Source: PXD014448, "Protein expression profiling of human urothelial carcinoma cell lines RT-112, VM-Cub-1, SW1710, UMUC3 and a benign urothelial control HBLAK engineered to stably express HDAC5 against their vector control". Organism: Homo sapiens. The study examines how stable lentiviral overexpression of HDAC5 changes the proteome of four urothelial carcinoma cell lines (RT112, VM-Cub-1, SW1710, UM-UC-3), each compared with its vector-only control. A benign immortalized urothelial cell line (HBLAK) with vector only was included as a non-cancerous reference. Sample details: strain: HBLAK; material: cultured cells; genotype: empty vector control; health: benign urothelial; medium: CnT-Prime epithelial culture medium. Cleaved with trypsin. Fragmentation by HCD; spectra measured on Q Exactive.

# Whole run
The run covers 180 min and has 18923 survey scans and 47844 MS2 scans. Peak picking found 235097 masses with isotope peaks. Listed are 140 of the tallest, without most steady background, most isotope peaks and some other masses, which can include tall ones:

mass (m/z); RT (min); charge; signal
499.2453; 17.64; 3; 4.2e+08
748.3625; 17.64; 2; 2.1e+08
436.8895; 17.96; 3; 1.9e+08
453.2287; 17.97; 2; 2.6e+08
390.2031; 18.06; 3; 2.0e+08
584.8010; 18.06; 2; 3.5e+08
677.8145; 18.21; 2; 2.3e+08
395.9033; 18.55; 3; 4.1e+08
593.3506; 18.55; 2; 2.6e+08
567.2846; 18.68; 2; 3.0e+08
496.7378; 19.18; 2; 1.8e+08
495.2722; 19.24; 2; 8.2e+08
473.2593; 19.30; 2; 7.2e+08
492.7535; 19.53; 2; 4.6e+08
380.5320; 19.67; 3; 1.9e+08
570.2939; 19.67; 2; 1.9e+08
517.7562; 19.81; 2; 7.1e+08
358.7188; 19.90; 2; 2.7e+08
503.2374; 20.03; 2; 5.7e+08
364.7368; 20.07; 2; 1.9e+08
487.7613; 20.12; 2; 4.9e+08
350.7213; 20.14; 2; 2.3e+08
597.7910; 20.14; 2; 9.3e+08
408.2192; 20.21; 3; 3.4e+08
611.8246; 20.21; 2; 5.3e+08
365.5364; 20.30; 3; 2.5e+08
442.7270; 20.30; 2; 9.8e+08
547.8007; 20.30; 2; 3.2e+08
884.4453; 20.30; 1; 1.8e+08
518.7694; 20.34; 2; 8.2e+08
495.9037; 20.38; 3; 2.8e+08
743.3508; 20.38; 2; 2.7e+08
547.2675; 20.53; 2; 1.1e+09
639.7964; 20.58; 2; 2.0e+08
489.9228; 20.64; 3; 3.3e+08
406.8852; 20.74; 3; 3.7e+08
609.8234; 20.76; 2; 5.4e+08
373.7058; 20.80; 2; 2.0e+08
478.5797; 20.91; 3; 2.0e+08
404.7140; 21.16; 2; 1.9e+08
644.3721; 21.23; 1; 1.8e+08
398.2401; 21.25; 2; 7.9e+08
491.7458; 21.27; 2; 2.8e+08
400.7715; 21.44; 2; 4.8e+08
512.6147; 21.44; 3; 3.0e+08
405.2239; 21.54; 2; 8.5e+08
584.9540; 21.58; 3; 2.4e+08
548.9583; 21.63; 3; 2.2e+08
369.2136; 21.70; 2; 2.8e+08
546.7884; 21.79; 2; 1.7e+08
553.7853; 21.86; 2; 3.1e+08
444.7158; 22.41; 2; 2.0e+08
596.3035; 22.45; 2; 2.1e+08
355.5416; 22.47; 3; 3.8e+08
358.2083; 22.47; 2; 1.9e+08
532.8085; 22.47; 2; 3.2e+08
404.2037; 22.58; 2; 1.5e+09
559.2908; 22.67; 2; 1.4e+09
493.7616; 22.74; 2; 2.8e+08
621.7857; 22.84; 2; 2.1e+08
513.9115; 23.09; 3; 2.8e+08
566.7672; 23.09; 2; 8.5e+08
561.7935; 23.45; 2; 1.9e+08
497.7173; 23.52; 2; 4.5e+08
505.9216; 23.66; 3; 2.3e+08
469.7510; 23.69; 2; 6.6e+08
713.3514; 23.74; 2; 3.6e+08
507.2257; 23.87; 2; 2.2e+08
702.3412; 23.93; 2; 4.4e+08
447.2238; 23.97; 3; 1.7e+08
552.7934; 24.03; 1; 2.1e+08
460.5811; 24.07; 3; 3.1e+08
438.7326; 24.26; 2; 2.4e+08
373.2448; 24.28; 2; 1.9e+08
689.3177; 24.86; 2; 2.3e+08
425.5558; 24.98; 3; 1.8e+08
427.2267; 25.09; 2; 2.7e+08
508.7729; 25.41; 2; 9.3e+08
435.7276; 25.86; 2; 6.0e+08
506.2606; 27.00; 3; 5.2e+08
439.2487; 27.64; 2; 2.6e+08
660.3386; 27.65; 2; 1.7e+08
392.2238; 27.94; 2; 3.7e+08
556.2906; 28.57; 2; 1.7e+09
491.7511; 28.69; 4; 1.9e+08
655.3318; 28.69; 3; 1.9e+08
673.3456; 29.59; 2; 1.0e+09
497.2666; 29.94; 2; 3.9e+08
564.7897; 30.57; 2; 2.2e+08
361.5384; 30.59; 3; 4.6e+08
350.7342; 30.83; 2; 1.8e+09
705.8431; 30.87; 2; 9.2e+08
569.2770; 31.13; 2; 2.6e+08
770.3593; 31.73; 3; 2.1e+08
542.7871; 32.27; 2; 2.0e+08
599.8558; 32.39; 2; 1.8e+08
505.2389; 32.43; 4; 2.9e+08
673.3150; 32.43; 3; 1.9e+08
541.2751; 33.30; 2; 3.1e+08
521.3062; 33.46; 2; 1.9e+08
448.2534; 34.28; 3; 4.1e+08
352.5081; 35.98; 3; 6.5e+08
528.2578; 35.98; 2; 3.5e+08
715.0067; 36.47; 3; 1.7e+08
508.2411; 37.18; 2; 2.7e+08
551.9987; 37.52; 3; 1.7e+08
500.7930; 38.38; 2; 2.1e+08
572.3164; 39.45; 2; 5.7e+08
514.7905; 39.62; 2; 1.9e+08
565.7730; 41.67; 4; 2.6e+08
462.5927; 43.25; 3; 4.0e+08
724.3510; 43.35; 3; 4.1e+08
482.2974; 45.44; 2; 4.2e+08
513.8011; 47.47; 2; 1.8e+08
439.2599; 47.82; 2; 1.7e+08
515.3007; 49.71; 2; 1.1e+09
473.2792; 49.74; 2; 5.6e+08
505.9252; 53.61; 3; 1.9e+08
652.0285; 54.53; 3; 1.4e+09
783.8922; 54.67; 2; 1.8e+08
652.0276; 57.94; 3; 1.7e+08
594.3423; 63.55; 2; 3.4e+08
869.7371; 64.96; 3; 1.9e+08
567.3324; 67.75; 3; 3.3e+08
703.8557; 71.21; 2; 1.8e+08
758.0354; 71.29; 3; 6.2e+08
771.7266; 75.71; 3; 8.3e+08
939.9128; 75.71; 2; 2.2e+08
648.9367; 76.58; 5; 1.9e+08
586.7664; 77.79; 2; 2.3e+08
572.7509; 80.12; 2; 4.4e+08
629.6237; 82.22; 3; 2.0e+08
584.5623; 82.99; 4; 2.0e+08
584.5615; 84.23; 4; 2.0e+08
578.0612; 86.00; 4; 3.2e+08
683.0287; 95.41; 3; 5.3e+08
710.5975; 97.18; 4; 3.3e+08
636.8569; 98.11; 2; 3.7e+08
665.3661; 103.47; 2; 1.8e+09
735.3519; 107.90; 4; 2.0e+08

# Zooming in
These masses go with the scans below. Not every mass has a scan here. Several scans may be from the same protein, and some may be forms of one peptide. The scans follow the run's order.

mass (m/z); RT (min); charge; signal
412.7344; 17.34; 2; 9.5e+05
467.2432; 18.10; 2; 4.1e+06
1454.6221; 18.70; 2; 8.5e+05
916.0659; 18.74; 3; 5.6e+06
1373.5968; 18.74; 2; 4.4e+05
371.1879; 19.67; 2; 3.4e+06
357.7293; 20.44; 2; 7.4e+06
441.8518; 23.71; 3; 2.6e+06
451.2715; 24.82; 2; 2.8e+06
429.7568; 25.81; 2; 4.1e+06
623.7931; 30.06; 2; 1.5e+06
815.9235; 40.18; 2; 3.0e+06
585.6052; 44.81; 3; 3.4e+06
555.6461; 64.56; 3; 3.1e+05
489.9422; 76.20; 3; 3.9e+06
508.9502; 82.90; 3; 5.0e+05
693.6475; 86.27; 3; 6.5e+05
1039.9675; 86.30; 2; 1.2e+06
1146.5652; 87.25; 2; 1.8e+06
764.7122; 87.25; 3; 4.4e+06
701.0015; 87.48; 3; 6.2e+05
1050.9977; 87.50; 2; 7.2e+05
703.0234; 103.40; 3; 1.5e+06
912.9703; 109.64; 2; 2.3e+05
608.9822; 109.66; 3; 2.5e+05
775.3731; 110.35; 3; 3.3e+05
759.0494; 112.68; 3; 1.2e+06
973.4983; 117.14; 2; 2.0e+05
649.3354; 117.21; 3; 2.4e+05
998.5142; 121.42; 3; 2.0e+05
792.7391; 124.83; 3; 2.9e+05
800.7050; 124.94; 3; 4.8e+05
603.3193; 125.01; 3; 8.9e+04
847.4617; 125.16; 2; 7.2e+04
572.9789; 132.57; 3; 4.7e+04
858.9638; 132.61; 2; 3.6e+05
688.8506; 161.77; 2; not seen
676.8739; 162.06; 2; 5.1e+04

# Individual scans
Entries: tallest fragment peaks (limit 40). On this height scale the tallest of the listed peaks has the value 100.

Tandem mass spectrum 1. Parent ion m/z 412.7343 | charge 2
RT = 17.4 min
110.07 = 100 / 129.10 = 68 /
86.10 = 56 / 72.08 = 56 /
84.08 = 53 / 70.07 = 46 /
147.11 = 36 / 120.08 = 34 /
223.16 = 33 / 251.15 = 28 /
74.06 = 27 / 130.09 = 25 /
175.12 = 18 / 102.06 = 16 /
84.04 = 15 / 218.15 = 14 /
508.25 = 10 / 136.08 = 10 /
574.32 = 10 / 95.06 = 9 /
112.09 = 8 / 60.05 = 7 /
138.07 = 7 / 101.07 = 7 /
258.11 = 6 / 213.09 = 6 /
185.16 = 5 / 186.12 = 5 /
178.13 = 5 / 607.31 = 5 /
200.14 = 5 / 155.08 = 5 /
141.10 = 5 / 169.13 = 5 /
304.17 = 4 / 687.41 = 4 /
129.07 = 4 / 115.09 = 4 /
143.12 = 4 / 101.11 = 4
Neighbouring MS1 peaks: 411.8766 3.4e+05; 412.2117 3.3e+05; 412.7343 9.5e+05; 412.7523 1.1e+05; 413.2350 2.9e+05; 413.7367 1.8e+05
Identified fragments: 72.08 = imm V | 84.04 = imm E-H2O | 84.08 = imm K-NH3 | 86.10 = imm L/I | 101.07 = int(AG-CO) | 101.11 = imm K | 102.06 = imm E | 110.07 = imm H | 129.07 = int(AG) | 129.10 = y1-H2O | 130.09 = y1-NH3 | 147.11 = y1 | 200.14 = y2-H2O | 218.15 = y2 | 223.16 = a2 | 251.15 = b2 | 258.11 = int(AGE) | 304.17 = b3-H2O | 508.25 = b5 | 574.32 = y6 | 607.31 = b6
Proposed peptide: HLAGEVAK 0.99

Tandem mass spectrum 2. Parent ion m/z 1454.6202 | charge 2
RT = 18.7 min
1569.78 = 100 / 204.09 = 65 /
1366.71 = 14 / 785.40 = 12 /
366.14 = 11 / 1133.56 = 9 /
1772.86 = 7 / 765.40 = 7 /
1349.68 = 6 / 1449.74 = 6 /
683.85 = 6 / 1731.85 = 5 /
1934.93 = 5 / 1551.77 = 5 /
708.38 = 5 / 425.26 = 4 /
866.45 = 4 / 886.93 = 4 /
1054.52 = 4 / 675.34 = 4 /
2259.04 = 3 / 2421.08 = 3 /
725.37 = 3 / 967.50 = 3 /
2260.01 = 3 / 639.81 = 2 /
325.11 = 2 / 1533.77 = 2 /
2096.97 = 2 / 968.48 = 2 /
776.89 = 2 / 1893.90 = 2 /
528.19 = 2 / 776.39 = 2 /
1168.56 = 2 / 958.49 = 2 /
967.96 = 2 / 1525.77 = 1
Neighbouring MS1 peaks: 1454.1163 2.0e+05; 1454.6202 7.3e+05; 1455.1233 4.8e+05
Identified fragments: 204.09 = ox HexNAc | 366.14 = ox HexHexNAc | 425.26 = y3 | 528.19 = ox Hex2HexNAc | 683.85 = Y0++ | 708.38 = y6 | 765.40 = y7 | 785.40 = Y1++ | 866.45 = y8 | 886.93 = Y2++ | 967.50 = y9 | 967.96 = Y3++ | 1054.52 = y10 | 1168.56 = y11 | 1366.71 = Y0 | 1569.78 = Y1 | 1772.86 = Y2 | 1934.93 = Y3 | 2096.97 = Y4 | 2259.04 = Y5
Proposed peptide: VVN[Glycan:HexNAc2Hex7]STTGPGEHLR via the M+1 peak 0.90

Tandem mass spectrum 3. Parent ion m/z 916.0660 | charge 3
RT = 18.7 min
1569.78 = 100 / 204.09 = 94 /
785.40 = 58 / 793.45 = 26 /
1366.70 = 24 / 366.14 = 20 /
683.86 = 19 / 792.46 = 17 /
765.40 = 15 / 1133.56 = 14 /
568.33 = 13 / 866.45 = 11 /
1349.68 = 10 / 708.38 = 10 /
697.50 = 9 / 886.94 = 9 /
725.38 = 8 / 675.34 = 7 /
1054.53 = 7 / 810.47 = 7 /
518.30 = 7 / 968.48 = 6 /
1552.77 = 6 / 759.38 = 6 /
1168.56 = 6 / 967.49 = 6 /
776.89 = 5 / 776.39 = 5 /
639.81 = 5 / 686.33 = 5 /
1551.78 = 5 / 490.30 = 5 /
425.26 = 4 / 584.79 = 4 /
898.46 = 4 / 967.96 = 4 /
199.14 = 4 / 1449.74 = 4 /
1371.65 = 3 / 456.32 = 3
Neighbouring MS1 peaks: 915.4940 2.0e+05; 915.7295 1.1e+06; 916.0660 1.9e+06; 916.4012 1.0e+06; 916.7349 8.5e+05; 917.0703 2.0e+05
Identified fragments: 199.14 = b2 | 204.09 = ox HexNAc | 366.14 = ox HexHexNAc | 425.26 = y3 | 584.79 = y11++ | 683.86 = Y0++ | 708.38 = y6 | 765.40 = y7 | 785.40 = Y1++ | 866.45 = y8 | 886.94 = Y2++ | 967.49 = y9 | 967.96 = Y3++ | 1054.53 = y10 | 1168.56 = y11 | 1366.70 = Y0 | 1569.78 = Y1
Proposed peptide: VVN[Glycan:HexNAc2Hex6]STTGPGEHLR via the M+1 peak 0.90

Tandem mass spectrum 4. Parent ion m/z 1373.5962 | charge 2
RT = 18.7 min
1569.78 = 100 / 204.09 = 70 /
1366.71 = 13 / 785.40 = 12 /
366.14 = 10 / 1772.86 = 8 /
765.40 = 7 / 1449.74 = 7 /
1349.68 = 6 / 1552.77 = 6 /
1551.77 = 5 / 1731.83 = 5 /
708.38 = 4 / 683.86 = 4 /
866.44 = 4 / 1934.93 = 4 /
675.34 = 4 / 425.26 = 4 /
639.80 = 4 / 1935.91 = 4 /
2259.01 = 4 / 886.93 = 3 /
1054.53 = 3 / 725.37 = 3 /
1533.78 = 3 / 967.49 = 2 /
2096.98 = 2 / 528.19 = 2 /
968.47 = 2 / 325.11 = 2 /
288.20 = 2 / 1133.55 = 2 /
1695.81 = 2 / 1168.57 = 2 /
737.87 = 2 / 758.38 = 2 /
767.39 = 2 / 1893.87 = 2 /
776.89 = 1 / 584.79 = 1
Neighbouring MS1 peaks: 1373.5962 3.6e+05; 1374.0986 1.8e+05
Identified fragments: 204.09 = ox HexNAc | 288.20 = y2 | 366.14 = ox HexHexNAc | 425.26 = y3 | 528.19 = ox Hex2HexNAc | 584.79 = y11++ | 683.86 = Y0++ | 708.38 = y6 | 765.40 = y7 | 785.40 = Y1++ | 866.44 = y8 | 886.93 = Y2++ | 967.49 = y9 | 1054.53 = y10 | 1168.57 = y11 | 1366.71 = Y0 | 1569.78 = Y1 | 1772.86 = Y2 | 1934.93 = Y3 | 2096.98 = Y4 | 2259.01 = Y5
Proposed peptide: VVN[Glycan:HexNAc2Hex6]STTGPGEHLR via the M+1 peak 0.90

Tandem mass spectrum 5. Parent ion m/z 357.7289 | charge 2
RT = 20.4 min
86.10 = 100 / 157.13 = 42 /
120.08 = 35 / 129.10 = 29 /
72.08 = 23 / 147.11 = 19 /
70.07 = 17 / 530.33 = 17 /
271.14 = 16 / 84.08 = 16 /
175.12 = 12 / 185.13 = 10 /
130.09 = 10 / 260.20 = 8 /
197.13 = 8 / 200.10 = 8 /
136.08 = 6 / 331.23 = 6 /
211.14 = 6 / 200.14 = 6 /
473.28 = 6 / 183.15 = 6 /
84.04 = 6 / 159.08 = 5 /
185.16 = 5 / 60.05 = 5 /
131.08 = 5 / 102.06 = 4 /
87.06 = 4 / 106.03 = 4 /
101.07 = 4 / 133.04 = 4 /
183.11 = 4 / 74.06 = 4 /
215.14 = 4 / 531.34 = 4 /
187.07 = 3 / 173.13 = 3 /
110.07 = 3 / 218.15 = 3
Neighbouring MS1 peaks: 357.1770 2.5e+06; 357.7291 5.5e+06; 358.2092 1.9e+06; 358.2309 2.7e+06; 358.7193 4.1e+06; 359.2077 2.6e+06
Identified fragments: 84.08 = imm K-NH3 | 86.10 = imm L/I | 101.07 = a1 | 129.10 = y1-H2O | 130.09 = y1-NH3 | 147.11 = y1 | 200.10 = b2 | 200.14 = y2-H2O | 218.15 = y2 | 271.14 = b3 | 331.23 = y3
Proposed peptide: [Carbamidomethyl]-AAALLAK 0.55; else ALAQALK 0.05

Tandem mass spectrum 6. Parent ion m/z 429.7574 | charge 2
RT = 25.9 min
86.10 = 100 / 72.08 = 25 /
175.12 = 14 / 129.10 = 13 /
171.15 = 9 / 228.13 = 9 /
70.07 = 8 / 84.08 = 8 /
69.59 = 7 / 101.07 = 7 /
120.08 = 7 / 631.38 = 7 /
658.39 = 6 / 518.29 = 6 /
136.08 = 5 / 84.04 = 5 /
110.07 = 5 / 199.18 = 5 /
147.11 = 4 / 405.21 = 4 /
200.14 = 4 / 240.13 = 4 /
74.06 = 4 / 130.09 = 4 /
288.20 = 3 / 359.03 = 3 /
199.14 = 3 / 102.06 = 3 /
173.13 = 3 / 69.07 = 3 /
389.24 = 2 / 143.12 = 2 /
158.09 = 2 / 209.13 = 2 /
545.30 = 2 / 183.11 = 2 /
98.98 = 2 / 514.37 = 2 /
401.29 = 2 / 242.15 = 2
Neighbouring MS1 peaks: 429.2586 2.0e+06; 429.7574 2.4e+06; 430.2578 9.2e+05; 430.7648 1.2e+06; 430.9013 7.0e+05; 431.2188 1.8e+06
Identified fragments: 72.08 = imm V | 74.06 = imm T | 86.10 = imm L/I | 101.07 = a2 | 158.09 = y1-NH3 | 175.12 = y1 | 200.14 = a3 | 228.13 = b3 | 288.20 = y2 | 518.29 = y4 | 631.38 = y5
Proposed peptide: GAVITQ[Deamidated]IR 0.65; else NLTELLR 0.25

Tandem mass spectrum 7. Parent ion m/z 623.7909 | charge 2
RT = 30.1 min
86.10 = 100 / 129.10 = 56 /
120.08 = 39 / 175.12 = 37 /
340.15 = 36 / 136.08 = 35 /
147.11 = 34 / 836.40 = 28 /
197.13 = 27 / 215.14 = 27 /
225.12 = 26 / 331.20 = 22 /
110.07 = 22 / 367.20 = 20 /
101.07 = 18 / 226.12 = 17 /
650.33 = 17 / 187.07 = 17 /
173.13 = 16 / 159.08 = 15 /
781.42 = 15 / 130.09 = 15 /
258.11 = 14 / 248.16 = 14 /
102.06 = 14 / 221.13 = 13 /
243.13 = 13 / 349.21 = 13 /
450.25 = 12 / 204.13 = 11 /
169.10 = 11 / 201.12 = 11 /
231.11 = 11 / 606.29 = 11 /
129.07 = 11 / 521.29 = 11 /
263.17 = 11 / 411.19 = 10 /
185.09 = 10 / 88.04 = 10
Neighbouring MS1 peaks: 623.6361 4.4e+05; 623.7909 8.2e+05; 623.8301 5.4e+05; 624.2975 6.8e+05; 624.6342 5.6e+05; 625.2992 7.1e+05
Identified fragments: 86.10 = imm L/I | 88.04 = imm D | 101.07 = imm Q | 102.06 = imm E | 129.07 = int(AG) | 129.10 = y1-H2O | 130.09 = y1-NH3 | 147.11 = y1 | 159.08 = int(DA-CO) | 187.07 = int(DA) | 197.13 = a2 | 225.12 = b2 | 248.16 = y2 | 258.11 = int(AGE) | 331.20 = y3-H2O | 340.15 = b3 | 349.21 = y3 | 411.19 = b4 | 450.25 = y4 | 521.29 = y5 | 650.33 = y6 | 836.40 = y8
Proposed peptide: [Gln->pyro-Glu]-QLDAGEEATTTK 0.99

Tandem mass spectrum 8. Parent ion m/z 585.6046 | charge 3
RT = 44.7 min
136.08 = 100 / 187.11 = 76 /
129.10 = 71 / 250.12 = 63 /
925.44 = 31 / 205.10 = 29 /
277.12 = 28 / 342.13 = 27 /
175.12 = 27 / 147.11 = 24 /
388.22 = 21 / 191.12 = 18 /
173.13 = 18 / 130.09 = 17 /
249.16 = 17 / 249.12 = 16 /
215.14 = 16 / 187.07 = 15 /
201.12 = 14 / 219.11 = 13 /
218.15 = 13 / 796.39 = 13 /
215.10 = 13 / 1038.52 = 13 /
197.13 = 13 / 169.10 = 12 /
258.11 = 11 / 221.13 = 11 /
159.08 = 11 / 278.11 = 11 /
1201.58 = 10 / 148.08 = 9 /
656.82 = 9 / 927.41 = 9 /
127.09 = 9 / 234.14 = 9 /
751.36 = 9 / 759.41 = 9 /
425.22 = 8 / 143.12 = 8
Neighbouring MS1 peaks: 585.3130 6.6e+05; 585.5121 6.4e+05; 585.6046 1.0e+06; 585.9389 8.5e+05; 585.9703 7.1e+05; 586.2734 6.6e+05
Identified fragments: 136.08 = imm Y | 175.12 = y1 | 250.12 = a2 | 278.11 = b2 | 425.22 = y3 | 656.82 = y10-H2O++ | 796.39 = y6 | 925.44 = y7 | 1038.52 = y8 | 1201.58 = y9
Proposed peptide: [Carbamidomethyl]-GYFEYIEENKYSR 0.65

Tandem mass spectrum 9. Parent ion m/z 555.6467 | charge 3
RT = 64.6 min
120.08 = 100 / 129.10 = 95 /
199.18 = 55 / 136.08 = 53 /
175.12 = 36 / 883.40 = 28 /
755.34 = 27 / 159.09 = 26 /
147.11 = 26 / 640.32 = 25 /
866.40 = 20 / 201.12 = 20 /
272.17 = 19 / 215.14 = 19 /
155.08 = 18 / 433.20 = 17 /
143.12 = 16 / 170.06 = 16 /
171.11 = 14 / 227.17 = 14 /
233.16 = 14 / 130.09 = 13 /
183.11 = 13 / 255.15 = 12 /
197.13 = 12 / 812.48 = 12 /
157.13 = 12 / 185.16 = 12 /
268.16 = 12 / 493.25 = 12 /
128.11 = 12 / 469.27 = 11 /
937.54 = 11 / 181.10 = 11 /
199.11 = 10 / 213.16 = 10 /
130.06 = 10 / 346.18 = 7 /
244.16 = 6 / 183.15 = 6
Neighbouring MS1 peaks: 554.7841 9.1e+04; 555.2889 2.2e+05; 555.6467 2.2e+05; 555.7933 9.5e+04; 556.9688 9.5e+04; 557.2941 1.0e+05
Identified fragments: -
Proposed peptide: none found

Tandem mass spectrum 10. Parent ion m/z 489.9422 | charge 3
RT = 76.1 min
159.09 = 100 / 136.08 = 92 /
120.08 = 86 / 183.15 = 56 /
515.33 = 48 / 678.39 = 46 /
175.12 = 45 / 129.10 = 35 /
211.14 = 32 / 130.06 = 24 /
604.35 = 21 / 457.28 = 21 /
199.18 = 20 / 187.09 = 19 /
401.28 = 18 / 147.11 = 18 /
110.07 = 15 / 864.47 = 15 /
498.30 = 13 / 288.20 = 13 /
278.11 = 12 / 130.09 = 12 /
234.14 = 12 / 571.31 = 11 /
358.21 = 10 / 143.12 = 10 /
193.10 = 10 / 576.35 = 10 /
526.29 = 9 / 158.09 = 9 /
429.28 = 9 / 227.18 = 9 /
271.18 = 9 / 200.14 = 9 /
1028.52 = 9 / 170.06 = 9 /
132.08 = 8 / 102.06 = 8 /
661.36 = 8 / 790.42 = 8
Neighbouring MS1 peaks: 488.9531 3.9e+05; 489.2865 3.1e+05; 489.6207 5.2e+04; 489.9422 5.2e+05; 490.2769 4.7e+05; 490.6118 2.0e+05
Identified fragments: 120.08 = imm F | 136.08 = imm Y | 158.09 = y1-NH3 | 159.09 = imm W | 175.12 = y1 | 199.18 = int(LL-CO) | 227.18 = int(LL) | 271.18 = y2-NH3 | 278.11 = int(YN) | 288.20 = y2 | 358.21 = b4 | 401.28 = y3 | 429.28 = a5 | 457.28 = b5 | 498.30 = y4-NH3 | 515.33 = y4 | 576.35 = a6 | 604.35 = b6 | 661.36 = y5-NH3 | 678.39 = y5 | 790.42 = b7 | 864.47 = y6
Proposed peptide: KGTAVFWYNLLR 0.99

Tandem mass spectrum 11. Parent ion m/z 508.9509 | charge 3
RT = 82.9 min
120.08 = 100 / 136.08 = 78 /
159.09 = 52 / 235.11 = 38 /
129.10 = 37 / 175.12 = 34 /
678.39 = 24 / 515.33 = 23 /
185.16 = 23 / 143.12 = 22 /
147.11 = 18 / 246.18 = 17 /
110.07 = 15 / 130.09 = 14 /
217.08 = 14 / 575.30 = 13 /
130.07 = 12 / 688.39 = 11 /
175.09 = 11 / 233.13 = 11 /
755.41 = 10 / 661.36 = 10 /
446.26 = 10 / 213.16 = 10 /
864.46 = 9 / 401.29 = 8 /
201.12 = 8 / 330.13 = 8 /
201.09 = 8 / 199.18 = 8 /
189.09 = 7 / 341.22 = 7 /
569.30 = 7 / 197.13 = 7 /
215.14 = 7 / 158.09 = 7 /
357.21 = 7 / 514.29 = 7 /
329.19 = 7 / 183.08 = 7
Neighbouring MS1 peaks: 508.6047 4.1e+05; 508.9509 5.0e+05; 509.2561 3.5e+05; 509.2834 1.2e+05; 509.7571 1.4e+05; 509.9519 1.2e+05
Identified fragments: -
Proposed peptide: no reliable match

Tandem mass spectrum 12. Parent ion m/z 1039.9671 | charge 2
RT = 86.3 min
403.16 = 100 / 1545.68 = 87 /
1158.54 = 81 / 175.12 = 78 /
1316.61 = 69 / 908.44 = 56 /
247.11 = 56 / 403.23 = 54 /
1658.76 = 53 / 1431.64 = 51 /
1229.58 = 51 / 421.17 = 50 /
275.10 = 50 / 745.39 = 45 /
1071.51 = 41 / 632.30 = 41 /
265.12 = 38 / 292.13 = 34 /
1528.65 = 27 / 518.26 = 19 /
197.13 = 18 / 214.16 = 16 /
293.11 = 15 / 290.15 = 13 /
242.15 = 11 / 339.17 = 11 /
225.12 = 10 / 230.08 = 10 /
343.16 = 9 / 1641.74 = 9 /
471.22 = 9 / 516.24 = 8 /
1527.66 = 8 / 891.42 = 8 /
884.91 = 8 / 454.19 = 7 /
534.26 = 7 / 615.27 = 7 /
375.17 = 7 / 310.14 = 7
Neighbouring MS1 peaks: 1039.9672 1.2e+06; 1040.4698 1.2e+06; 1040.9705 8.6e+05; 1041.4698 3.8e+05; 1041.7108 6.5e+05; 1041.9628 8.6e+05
Identified fragments: 175.12 = y1 | 214.16 = int(QL-CO) | 230.08 = int(ND) | 242.15 = int(QL) | 265.12 = a2 | 275.10 = b2-H2O | 290.15 = y2 | 292.13 = int(YQ) | 293.11 = b2 | 343.16 = int(LND) | 403.16 = b3-H2O | 403.23 = y3 | 421.17 = b3 | 471.22 = int(QLND) | 516.24 = b4-H2O | 518.26 = y4 | 534.26 = b4 | 615.27 = y5-NH3 | 632.30 = y5 | 745.39 = y6 | 884.91 = y15-H2O++ | 891.42 = y7-NH3 | 908.44 = y7 | 1071.51 = y8 | 1158.54 = y9 | 1229.58 = y10 | 1316.61 = y11 | 1431.64 = y12 | 1527.66 = y13-H2O | 1528.65 = y13-NH3 | 1545.68 = y13 | 1641.74 = y14-NH3 | 1658.76 = y14
Proposed peptide: EYQLNDSASYYLNDLDR 0.99

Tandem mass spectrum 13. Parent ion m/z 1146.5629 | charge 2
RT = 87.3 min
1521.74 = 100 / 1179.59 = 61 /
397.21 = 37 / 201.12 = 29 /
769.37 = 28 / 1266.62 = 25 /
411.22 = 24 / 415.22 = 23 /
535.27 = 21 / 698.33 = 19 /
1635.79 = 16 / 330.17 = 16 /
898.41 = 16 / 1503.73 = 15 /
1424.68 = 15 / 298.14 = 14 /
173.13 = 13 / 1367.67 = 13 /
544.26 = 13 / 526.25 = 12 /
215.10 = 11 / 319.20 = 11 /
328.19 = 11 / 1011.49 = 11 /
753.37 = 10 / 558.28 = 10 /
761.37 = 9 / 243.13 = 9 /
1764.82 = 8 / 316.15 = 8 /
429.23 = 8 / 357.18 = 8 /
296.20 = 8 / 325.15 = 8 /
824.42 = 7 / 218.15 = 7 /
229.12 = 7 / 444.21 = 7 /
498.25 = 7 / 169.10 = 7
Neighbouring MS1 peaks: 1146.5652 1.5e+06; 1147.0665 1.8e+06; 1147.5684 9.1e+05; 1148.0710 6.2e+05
Identified fragments: 169.10 = int(PA) | 201.12 = y2-NH3 | 215.10 = b2 | 218.15 = y2 | 229.12 = int(DI) | 243.13 = int(LE) | 298.14 = int(DIS-H2O) | 316.15 = int(DIS) | 319.20 = y3 | 328.19 = b3 | 330.17 = int(SLE) | 357.18 = int(LEN) | 397.21 = b4-H2O | 411.22 = int(PALE) | 415.22 = b4 | 429.23 = int(DISL) | 444.21 = int(SLEN) | 535.27 = y5 | 698.33 = y6 | 753.37 = b7-H2O | 761.37 = y15++ | 769.37 = y7 | 898.41 = y8 | 1011.49 = y9 | 1179.59 = y11 | 1266.62 = y12 | 1367.67 = y13 | 1424.68 = y14 | 1503.73 = y15-H2O | 1521.74 = y15 | 1635.79 = y16 | 1764.82 = y17
Proposed peptide: VDISLENPGTSPALEAYSETAK 0.99

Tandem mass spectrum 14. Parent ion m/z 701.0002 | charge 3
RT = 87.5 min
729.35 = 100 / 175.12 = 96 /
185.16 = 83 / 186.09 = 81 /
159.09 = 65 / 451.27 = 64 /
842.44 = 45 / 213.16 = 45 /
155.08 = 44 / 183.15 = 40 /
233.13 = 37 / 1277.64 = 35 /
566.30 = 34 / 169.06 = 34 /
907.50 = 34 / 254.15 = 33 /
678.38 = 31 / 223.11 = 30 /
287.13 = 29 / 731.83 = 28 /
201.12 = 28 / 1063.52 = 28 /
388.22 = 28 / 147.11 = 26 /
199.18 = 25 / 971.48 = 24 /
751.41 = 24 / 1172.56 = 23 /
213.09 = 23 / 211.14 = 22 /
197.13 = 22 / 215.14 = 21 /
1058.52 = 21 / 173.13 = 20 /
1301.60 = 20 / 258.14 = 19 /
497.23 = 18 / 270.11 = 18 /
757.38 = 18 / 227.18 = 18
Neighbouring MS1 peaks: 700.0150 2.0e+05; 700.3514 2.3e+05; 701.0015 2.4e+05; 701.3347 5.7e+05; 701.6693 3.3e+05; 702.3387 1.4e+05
Identified fragments: 155.08 = int(PG) | 169.06 = b2-NH3 | 175.12 = y1 | 186.09 = b2 | 254.15 = int(PGV) | 270.11 = b3-NH3 | 287.13 = b3 | 451.27 = y3 | 497.23 = int(PGVEN) | 566.30 = y4 | 729.35 = y5 | 842.44 = y6 | 971.48 = y7 | 1058.52 = y8 | 1172.56 = y9 | 1301.60 = y10
Proposed peptide: GQTPYPGVENSEIYDYLR 0.99

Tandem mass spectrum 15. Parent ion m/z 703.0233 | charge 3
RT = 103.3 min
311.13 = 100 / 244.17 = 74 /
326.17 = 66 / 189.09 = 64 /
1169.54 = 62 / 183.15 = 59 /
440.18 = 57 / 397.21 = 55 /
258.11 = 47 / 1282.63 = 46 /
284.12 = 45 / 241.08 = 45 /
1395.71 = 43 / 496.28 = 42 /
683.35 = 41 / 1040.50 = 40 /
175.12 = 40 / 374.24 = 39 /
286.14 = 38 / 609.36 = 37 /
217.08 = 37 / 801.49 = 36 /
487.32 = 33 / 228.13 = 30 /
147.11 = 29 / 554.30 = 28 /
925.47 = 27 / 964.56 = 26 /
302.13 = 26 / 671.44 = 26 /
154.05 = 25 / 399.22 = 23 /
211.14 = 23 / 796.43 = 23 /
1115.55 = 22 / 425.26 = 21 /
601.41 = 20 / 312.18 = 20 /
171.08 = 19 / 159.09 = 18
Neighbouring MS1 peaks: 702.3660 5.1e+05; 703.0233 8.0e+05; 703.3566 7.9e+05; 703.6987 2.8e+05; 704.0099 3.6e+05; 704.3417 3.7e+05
Identified fragments: 175.12 = y1 | 189.09 = a2 | 217.08 = b2 | 286.14 = a3 | 312.18 = y2 | 326.17 = int(PLD) | 397.21 = int(PLDA) | 399.22 = int(LDAV) | 425.26 = y3 | 496.28 = int(PLDAV) | 554.30 = y4 | 609.36 = int(PLDAVL) | 683.35 = y5 | 796.43 = y6 | 925.47 = y7 | 1040.50 = y8 | 1169.54 = y9 | 1282.63 = y10 | 1395.71 = y11
Proposed peptide: SEPLDAVLIEDELEELHR 0.99

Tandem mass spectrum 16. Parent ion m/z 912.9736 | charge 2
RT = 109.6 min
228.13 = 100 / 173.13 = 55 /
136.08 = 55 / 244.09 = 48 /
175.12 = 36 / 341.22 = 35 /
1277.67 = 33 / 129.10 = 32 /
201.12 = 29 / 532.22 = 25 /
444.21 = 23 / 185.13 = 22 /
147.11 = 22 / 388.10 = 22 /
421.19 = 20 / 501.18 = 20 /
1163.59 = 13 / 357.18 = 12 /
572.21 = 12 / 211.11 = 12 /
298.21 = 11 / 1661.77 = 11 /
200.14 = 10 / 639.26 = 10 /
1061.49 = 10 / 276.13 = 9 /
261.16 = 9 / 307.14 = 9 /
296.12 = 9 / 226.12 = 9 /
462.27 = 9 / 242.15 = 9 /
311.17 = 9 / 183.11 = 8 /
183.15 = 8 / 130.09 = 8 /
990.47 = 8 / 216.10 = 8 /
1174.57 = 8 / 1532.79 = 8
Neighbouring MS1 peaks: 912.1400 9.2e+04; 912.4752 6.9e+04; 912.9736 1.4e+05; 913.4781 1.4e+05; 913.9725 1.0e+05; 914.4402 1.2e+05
Identified fragments: 129.10 = y1-H2O | 130.09 = y1-NH3 | 136.08 = imm Y | 147.11 = y1 | 185.13 = int(LA) | 200.14 = a2 | 211.11 = b2-NH3 | 228.13 = b2 | 242.15 = int(IQ) | 261.16 = int(LF) | 307.14 = y2 | 341.22 = b3 | 421.19 = y3 | 532.22 = y4-NH3 | 990.47 = y8 | 1061.49 = y9
Proposed peptide: LNLFYLANDVIQNC[Carbamidomethyl]K 0.99

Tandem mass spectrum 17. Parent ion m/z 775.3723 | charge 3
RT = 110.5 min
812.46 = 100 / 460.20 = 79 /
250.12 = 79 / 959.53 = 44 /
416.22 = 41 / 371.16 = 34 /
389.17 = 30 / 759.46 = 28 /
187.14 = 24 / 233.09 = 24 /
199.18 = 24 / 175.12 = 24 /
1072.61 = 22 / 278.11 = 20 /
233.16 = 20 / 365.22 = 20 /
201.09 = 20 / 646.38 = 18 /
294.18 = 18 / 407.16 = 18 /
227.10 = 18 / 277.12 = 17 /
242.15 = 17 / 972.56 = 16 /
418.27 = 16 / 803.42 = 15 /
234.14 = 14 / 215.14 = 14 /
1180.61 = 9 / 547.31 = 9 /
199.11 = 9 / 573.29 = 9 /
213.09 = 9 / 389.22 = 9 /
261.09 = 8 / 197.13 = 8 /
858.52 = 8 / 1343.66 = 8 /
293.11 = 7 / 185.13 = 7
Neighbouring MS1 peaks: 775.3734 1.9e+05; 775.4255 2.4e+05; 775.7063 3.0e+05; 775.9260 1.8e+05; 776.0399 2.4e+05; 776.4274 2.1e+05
Identified fragments: 250.12 = a2 | 261.09 = b2-NH3 | 278.11 = b2 | 294.18 = y2 | 365.22 = y3 | 407.16 = b3 | 1180.61 = y10 | 1343.66 = y11
Proposed peptide: NYEFLQWYKDDLC[Carbamidomethyl]ALAFK 0.90
Likely also present: LTTDFNVIVEALSK (2+), giving 215.14 = b2 | 234.14 = y2 | 418.27 = y4 | 547.31 = y5 | 646.38 = y6 | 759.46 = y7 | 858.52 = y8

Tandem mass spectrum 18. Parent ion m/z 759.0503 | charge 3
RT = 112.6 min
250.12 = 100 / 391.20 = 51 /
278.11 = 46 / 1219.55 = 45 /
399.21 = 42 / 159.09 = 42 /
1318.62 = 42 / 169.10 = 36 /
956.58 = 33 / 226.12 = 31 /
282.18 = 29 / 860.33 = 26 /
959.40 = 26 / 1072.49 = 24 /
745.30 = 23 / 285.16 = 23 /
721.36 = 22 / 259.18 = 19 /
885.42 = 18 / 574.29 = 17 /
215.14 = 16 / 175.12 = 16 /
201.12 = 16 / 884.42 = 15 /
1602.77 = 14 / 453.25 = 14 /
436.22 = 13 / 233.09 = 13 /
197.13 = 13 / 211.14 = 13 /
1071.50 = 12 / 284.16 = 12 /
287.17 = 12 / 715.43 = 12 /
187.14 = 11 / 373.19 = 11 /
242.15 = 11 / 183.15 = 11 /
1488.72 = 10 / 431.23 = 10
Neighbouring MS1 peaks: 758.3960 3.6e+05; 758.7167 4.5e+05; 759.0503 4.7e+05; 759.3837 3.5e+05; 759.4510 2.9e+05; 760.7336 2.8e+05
Identified fragments: 226.12 = b2 | 431.23 = y8++ | 436.22 = b4-NH3 | 453.25 = b4
Proposed peptide: [Carbamidomethyl]-APVQPQQSPAAAPGGTDEKPSGK 0.35

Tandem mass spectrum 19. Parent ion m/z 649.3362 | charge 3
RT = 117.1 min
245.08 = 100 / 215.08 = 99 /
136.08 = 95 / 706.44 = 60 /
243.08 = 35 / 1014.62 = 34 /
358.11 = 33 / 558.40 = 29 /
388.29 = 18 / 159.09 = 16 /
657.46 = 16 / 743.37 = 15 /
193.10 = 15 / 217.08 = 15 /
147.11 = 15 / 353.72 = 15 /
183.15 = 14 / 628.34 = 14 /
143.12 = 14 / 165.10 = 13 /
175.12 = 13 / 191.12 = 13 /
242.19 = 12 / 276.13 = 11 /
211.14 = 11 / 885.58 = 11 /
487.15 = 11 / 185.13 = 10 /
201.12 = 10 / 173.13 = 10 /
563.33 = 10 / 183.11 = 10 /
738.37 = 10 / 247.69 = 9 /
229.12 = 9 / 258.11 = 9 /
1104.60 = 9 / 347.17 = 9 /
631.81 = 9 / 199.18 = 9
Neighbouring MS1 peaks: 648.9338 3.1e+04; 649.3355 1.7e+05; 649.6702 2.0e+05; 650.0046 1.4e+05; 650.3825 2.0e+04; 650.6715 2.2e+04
Identified fragments: 147.11 = y1 | 215.08 = a2 | 243.08 = b2 | 358.11 = b3 | 388.29 = y3 | 487.15 = b4 | 558.40 = y5 | 563.33 = y10-NH3++ | 657.46 = y6 | 885.58 = y8 | 1014.62 = y9
Proposed peptide: C[Pyro-carbamidomethyl]VDEVAFQEEVVAVLKK 0.75

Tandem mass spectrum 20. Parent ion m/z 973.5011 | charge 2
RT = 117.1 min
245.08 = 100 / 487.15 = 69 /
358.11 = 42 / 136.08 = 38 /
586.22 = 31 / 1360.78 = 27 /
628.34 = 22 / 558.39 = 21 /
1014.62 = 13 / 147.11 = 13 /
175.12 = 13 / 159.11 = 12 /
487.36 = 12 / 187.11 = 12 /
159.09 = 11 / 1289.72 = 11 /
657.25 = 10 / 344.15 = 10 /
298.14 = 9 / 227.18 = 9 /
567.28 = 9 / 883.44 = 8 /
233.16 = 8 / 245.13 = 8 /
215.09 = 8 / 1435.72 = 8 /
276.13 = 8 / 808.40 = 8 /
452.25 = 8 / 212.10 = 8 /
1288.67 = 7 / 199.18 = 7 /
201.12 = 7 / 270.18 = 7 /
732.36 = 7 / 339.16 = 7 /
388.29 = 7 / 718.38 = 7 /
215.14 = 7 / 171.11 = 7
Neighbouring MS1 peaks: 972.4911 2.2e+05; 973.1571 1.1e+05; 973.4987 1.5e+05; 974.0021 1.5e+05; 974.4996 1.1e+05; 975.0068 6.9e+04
Identified fragments: 147.11 = y1 | 215.09 = a2 | 270.18 = int(VVA) | 344.15 = int(VDE) | 358.11 = b3 | 388.29 = y3 | 487.15 = b4 | 487.36 = y4 | 558.39 = y5 | 586.22 = b5 | 657.25 = b6 | 1014.62 = y9 | 1360.78 = y12
Proposed peptide: C[Pyro-carbamidomethyl]VDEVAFQEEVVAVLKK 0.70

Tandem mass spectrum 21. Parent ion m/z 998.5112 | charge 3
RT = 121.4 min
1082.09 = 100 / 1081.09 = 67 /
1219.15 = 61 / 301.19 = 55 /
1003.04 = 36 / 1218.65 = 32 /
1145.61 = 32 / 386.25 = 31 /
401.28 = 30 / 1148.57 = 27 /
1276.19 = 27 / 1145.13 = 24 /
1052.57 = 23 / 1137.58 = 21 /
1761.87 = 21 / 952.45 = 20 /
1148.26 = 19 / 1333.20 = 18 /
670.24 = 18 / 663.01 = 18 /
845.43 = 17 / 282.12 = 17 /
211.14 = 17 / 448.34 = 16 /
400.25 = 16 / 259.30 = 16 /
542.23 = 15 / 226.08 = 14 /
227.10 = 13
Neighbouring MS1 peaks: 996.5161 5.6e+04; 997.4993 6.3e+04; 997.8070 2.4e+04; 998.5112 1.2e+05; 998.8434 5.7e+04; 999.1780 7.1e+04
Identified fragments: 401.28 = y3 | 1003.04 = y17++ | 1052.57 = y18++ | 1081.09 = y19++ | 1145.13 = y20++ | 1218.65 = y21++ | 1219.15 = y21++ M+1 | 1333.20 = y23++
Proposed peptide: GGVNDNFQGVLQNVRFVFGTTPEDILR via the M+1 peak 0.30; else GGVN[Deamidated]DNFQGVLQNVRFVFGTTPEDILR 0.25; else GGVNDN[Deamidated]FQGVLQNVRFVFGTTPEDILR 0.20; else GGVNDNFQ[Deamidated]GVLQNVRFVFGTTPEDILR 0.10

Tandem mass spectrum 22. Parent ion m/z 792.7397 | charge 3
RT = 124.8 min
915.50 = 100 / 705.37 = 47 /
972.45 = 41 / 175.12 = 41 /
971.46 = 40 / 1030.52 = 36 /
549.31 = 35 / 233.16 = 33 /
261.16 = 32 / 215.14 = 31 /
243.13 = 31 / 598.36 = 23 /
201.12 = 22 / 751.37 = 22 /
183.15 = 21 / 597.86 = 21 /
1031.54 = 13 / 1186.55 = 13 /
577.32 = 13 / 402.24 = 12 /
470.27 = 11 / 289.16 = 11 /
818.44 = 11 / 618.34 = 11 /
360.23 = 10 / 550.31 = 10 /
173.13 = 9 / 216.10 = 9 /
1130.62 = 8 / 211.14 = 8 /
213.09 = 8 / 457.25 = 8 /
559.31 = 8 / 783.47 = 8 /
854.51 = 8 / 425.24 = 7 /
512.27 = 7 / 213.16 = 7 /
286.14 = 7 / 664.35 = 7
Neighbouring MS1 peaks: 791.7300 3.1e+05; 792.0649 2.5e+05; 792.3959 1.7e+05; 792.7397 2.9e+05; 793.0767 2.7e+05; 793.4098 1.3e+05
Identified fragments: 173.13 = int(LS-CO) | 175.12 = y1 | 183.15 = int(PL-CO) | 201.12 = int(LS) | 211.14 = int(PL) | 213.09 = int(DP) | 215.14 = a2 | 243.13 = b2 | 425.24 = b4-H2O | 512.27 = b5-H2O | 618.34 = y5 | 705.37 = y6 | 818.44 = y7 | 915.50 = y8 | 1030.52 = y9
Proposed peptide: ELLSSLTEC[Carbamidomethyl]LTVDPLSASVWR 0.90

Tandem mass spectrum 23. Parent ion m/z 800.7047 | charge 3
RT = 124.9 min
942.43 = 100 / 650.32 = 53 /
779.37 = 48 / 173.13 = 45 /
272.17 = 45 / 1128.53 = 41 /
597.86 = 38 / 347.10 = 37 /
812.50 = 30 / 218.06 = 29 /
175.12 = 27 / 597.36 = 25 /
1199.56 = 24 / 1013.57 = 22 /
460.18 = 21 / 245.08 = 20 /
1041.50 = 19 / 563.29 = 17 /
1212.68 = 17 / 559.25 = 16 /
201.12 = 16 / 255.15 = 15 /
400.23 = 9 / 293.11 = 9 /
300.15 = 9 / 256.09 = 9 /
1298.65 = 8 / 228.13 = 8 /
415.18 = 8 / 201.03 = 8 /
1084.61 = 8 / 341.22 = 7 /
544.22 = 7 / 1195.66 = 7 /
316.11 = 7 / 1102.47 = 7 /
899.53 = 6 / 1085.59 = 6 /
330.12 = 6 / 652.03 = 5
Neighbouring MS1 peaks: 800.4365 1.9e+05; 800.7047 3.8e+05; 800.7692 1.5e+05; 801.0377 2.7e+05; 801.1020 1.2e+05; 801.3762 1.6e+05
Identified fragments: 175.12 = y1 | 218.06 = b2 | 245.08 = int(DE) | 255.15 = y2-NH3 | 272.17 = y2 | 293.11 = int(YQ[Deamidated]) | 300.15 = int(DLA) | 316.11 = int(ADE) | 347.10 = b3 | 400.23 = y3 | 415.18 = int(DLAD) | 460.18 = b4 | 559.25 = b5 | 563.29 = y4 | 650.32 = y5 | 779.37 = y6 | 942.43 = y7 | 1041.50 = y8 | 1102.47 = b10 | 1128.53 = y9 | 1199.56 = y10 | 1298.65 = y11
Proposed peptide: GC[Carbamidomethyl]ELVDLADEVASVYQ[Deamidated]SYQPR 0.99

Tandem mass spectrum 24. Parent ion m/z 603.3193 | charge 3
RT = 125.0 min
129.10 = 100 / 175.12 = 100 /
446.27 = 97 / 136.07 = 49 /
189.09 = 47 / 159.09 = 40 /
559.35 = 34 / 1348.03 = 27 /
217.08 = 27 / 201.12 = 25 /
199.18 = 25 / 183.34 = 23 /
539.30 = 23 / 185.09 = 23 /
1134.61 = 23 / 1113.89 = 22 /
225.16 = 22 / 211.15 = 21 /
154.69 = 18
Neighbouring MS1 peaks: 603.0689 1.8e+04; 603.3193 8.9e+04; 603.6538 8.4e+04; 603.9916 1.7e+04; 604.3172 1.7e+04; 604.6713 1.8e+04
Identified fragments: 175.12 = y1 | 189.09 = a2 | 201.12 = int(SL) | 217.08 = b2 | 446.27 = y4 | 559.35 = y5 | 1134.61 = y10
Proposed peptide: SEDTLKALEDFLASLR 0.90

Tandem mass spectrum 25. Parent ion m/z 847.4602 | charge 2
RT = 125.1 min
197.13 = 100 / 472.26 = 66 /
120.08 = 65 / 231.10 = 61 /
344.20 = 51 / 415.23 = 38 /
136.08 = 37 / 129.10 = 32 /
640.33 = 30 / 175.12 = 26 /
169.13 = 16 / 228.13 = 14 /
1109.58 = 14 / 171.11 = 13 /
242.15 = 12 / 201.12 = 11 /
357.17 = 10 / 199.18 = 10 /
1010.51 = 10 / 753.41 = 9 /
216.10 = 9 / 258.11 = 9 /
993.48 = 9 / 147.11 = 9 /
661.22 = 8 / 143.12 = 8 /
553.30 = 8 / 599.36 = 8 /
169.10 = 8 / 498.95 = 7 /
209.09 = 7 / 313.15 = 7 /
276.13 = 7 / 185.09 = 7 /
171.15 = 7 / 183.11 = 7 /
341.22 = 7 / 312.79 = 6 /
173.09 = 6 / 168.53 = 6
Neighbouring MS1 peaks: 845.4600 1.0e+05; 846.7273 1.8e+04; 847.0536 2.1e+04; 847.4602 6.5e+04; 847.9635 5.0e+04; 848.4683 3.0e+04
Identified fragments: -
Proposed peptide: no peptide assigned

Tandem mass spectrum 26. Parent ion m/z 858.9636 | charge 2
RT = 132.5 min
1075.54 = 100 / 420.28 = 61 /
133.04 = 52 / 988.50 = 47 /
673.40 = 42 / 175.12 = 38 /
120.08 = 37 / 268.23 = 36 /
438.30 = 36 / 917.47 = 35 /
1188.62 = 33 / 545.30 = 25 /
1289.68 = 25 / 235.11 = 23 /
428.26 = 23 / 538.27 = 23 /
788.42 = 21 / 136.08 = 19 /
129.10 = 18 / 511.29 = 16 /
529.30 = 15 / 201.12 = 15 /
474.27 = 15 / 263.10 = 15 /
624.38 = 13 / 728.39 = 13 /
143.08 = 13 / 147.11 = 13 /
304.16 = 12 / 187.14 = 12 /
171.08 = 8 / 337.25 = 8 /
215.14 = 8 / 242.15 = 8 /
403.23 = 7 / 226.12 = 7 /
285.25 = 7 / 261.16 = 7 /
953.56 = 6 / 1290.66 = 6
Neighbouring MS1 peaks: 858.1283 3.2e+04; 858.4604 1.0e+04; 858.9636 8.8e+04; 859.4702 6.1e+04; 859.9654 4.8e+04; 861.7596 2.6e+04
Identified fragments: 133.04 = imm C(cam) | 143.08 = int(AA) | 175.12 = y1 | 187.14 = int(TL-CO) | 201.12 = int(LS) | 215.14 = int(TL) | 242.15 = int(AAV) | 268.23 = b1 | 304.16 = y2 | 403.23 = y3 | 428.26 = b2 | 474.27 = y4 | 511.29 = b3-H2O | 529.30 = b3 | 538.27 = y10++ | 545.30 = y5 | 624.38 = b4-H2O | 673.40 = y6 | 788.42 = y7 | 917.47 = y8 | 988.50 = y9 | 1075.54 = y10 | 1188.62 = y11
Proposed peptide: [Myristoyl]-GC[Carbamidomethyl]TLSAEDKAAVER 0.90

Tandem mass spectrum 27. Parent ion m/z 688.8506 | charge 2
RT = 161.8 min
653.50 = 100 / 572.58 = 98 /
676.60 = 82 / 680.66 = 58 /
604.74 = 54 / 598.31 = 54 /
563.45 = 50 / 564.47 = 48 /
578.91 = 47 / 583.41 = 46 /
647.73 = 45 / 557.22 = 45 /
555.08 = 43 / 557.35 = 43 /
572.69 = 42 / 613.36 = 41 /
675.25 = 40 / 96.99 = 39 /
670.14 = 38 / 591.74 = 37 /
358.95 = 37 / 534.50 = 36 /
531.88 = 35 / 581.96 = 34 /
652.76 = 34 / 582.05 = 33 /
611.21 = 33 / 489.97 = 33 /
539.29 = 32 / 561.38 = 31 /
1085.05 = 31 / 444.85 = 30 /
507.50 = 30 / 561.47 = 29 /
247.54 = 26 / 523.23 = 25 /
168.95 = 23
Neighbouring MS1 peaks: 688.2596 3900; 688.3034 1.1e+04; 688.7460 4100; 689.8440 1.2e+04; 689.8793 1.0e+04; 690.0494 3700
Identified fragments: 523.23 = y4 | 598.31 = b5
Proposed peptide: C[Carbamidomethyl]RALPALATC[Carbamidomethyl]SR via the M+1 peak 0.60

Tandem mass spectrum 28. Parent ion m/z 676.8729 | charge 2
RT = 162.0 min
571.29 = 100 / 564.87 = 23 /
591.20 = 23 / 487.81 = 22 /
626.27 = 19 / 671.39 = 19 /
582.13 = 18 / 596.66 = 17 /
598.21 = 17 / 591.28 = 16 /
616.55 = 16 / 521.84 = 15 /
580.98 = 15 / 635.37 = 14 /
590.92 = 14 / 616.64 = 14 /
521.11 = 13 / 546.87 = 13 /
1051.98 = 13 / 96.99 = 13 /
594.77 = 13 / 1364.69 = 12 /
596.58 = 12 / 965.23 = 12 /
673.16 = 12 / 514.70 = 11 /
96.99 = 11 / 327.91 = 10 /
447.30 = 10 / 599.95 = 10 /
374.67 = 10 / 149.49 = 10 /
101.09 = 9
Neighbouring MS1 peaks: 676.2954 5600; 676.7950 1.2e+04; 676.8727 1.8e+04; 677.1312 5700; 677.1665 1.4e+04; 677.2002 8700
Identified fragments: -
Proposed peptide: not identified

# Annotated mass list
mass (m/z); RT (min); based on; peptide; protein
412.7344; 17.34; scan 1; HLAGEVAK; PSMD2
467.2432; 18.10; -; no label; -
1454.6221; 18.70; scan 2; VVN[Glycan:HexNAc2Hex7]STTGPGEHLR via the M+1 peak; THBS1
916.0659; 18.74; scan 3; VVN[Glycan:HexNAc2Hex6]STTGPGEHLR via the M+1 peak; THBS1
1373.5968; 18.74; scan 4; VVN[Glycan:HexNAc2Hex6]STTGPGEHLR via the M+1 peak; THBS1
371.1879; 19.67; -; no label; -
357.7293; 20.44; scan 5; [Carbamidomethyl]-AAALLAK (uncertain); RETSAT (or a close relative), if the peptide is right
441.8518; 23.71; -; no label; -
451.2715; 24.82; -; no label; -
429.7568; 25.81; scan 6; GAVITQ[Deamidated]IR (uncertain); HDLBP, if the peptide is right
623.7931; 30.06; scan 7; [Gln->pyro-Glu]-QLDAGEEATTTK; P4HA2
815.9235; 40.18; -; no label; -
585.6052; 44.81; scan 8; [Carbamidomethyl]-GYFEYIEENKYSR (uncertain); HNRNPU, if the peptide is right
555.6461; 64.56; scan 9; no label; -
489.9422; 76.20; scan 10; KGTAVFWYNLLR; P4HA2
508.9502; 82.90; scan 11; no label; -
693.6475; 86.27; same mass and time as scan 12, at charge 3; EYQLNDSASYYLNDLDR; GNAI3
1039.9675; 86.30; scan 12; EYQLNDSASYYLNDLDR; GNAI3
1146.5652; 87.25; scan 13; VDISLENPGTSPALEAYSETAK; ITGA2
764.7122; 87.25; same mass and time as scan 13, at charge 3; VDISLENPGTSPALEAYSETAK; ITGA2
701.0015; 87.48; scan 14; GQTPYPGVENSEIYDYLR; AXL
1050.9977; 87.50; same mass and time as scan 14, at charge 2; GQTPYPGVENSEIYDYLR; AXL
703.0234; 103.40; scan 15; SEPLDAVLIEDELEELHR; SYNE2
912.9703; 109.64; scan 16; LNLFYLANDVIQNC[Carbamidomethyl]K; RPRD2
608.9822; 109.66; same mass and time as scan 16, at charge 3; LNLFYLANDVIQNC[Carbamidomethyl]K; RPRD2
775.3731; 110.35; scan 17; NYEFLQWYKDDLC[Carbamidomethyl]ALAFK; GFM2
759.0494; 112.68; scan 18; [Carbamidomethyl]-APVQPQQSPAAAPGGTDEKPSGK (only a guess); PSMD2, if the peptide is right
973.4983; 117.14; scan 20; C[Pyro-carbamidomethyl]VDEVAFQEEVVAVLKK (uncertain); RFC4, if the peptide is right
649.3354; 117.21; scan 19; C[Pyro-carbamidomethyl]VDEVAFQEEVVAVLKK (uncertain); RFC4, if the peptide is right
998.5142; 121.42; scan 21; GGVNDNFQGVLQNVRFVFGTTPEDILR via the M+1 peak (modification uncertain); THBS1
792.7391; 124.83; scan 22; ELLSSLTEC[Carbamidomethyl]LTVDPLSASVWR; TMEM214
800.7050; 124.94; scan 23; GC[Carbamidomethyl]ELVDLADEVASVYQ[Deamidated]SYQPR; MAVS
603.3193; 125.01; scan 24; SEDTLKALEDFLASLR; SYNE2
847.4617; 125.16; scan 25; no label; -
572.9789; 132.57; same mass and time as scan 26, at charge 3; [Myristoyl]-GC[Carbamidomethyl]TLSAEDKAAVER; GNAI3 (or a close relative)
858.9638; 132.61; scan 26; [Myristoyl]-GC[Carbamidomethyl]TLSAEDKAAVER; GNAI3 (or a close relative)
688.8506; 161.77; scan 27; C[Carbamidomethyl]RALPALATC[Carbamidomethyl]SR via the M+1 peak (uncertain); PARS2, if the peptide is right
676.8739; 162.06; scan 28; no label; -

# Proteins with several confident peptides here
- Scans 2, 3, 4 and 21: 2 peptides of Thrombospondin-1 (THBS1, P07996). These scans cover residues 202-228 and 1065-1077 of its 1170 residues.
- Scans 7 and 10: 2 peptides of Prolyl 4-hydroxylase subunit alpha-2 (P4HA2, O15460). These scans cover residues 195-206 and 480-491 of its 535 residues.
- Scans 12 and 26: 2 peptides of Guanine nucleotide-binding protein G(i) subunit alpha-3 (GNAI3, P08754). These scans cover residues 2-15 and 145-161 of its 354 residues. 1 of the peptides could also come from a close relative.
- Scans 15 and 24: 2 peptides of Nesprin-2 (SYNE2, Q8WXH0). These scans cover residues 1318-1333 and 6314-6331 of its 6885 residues.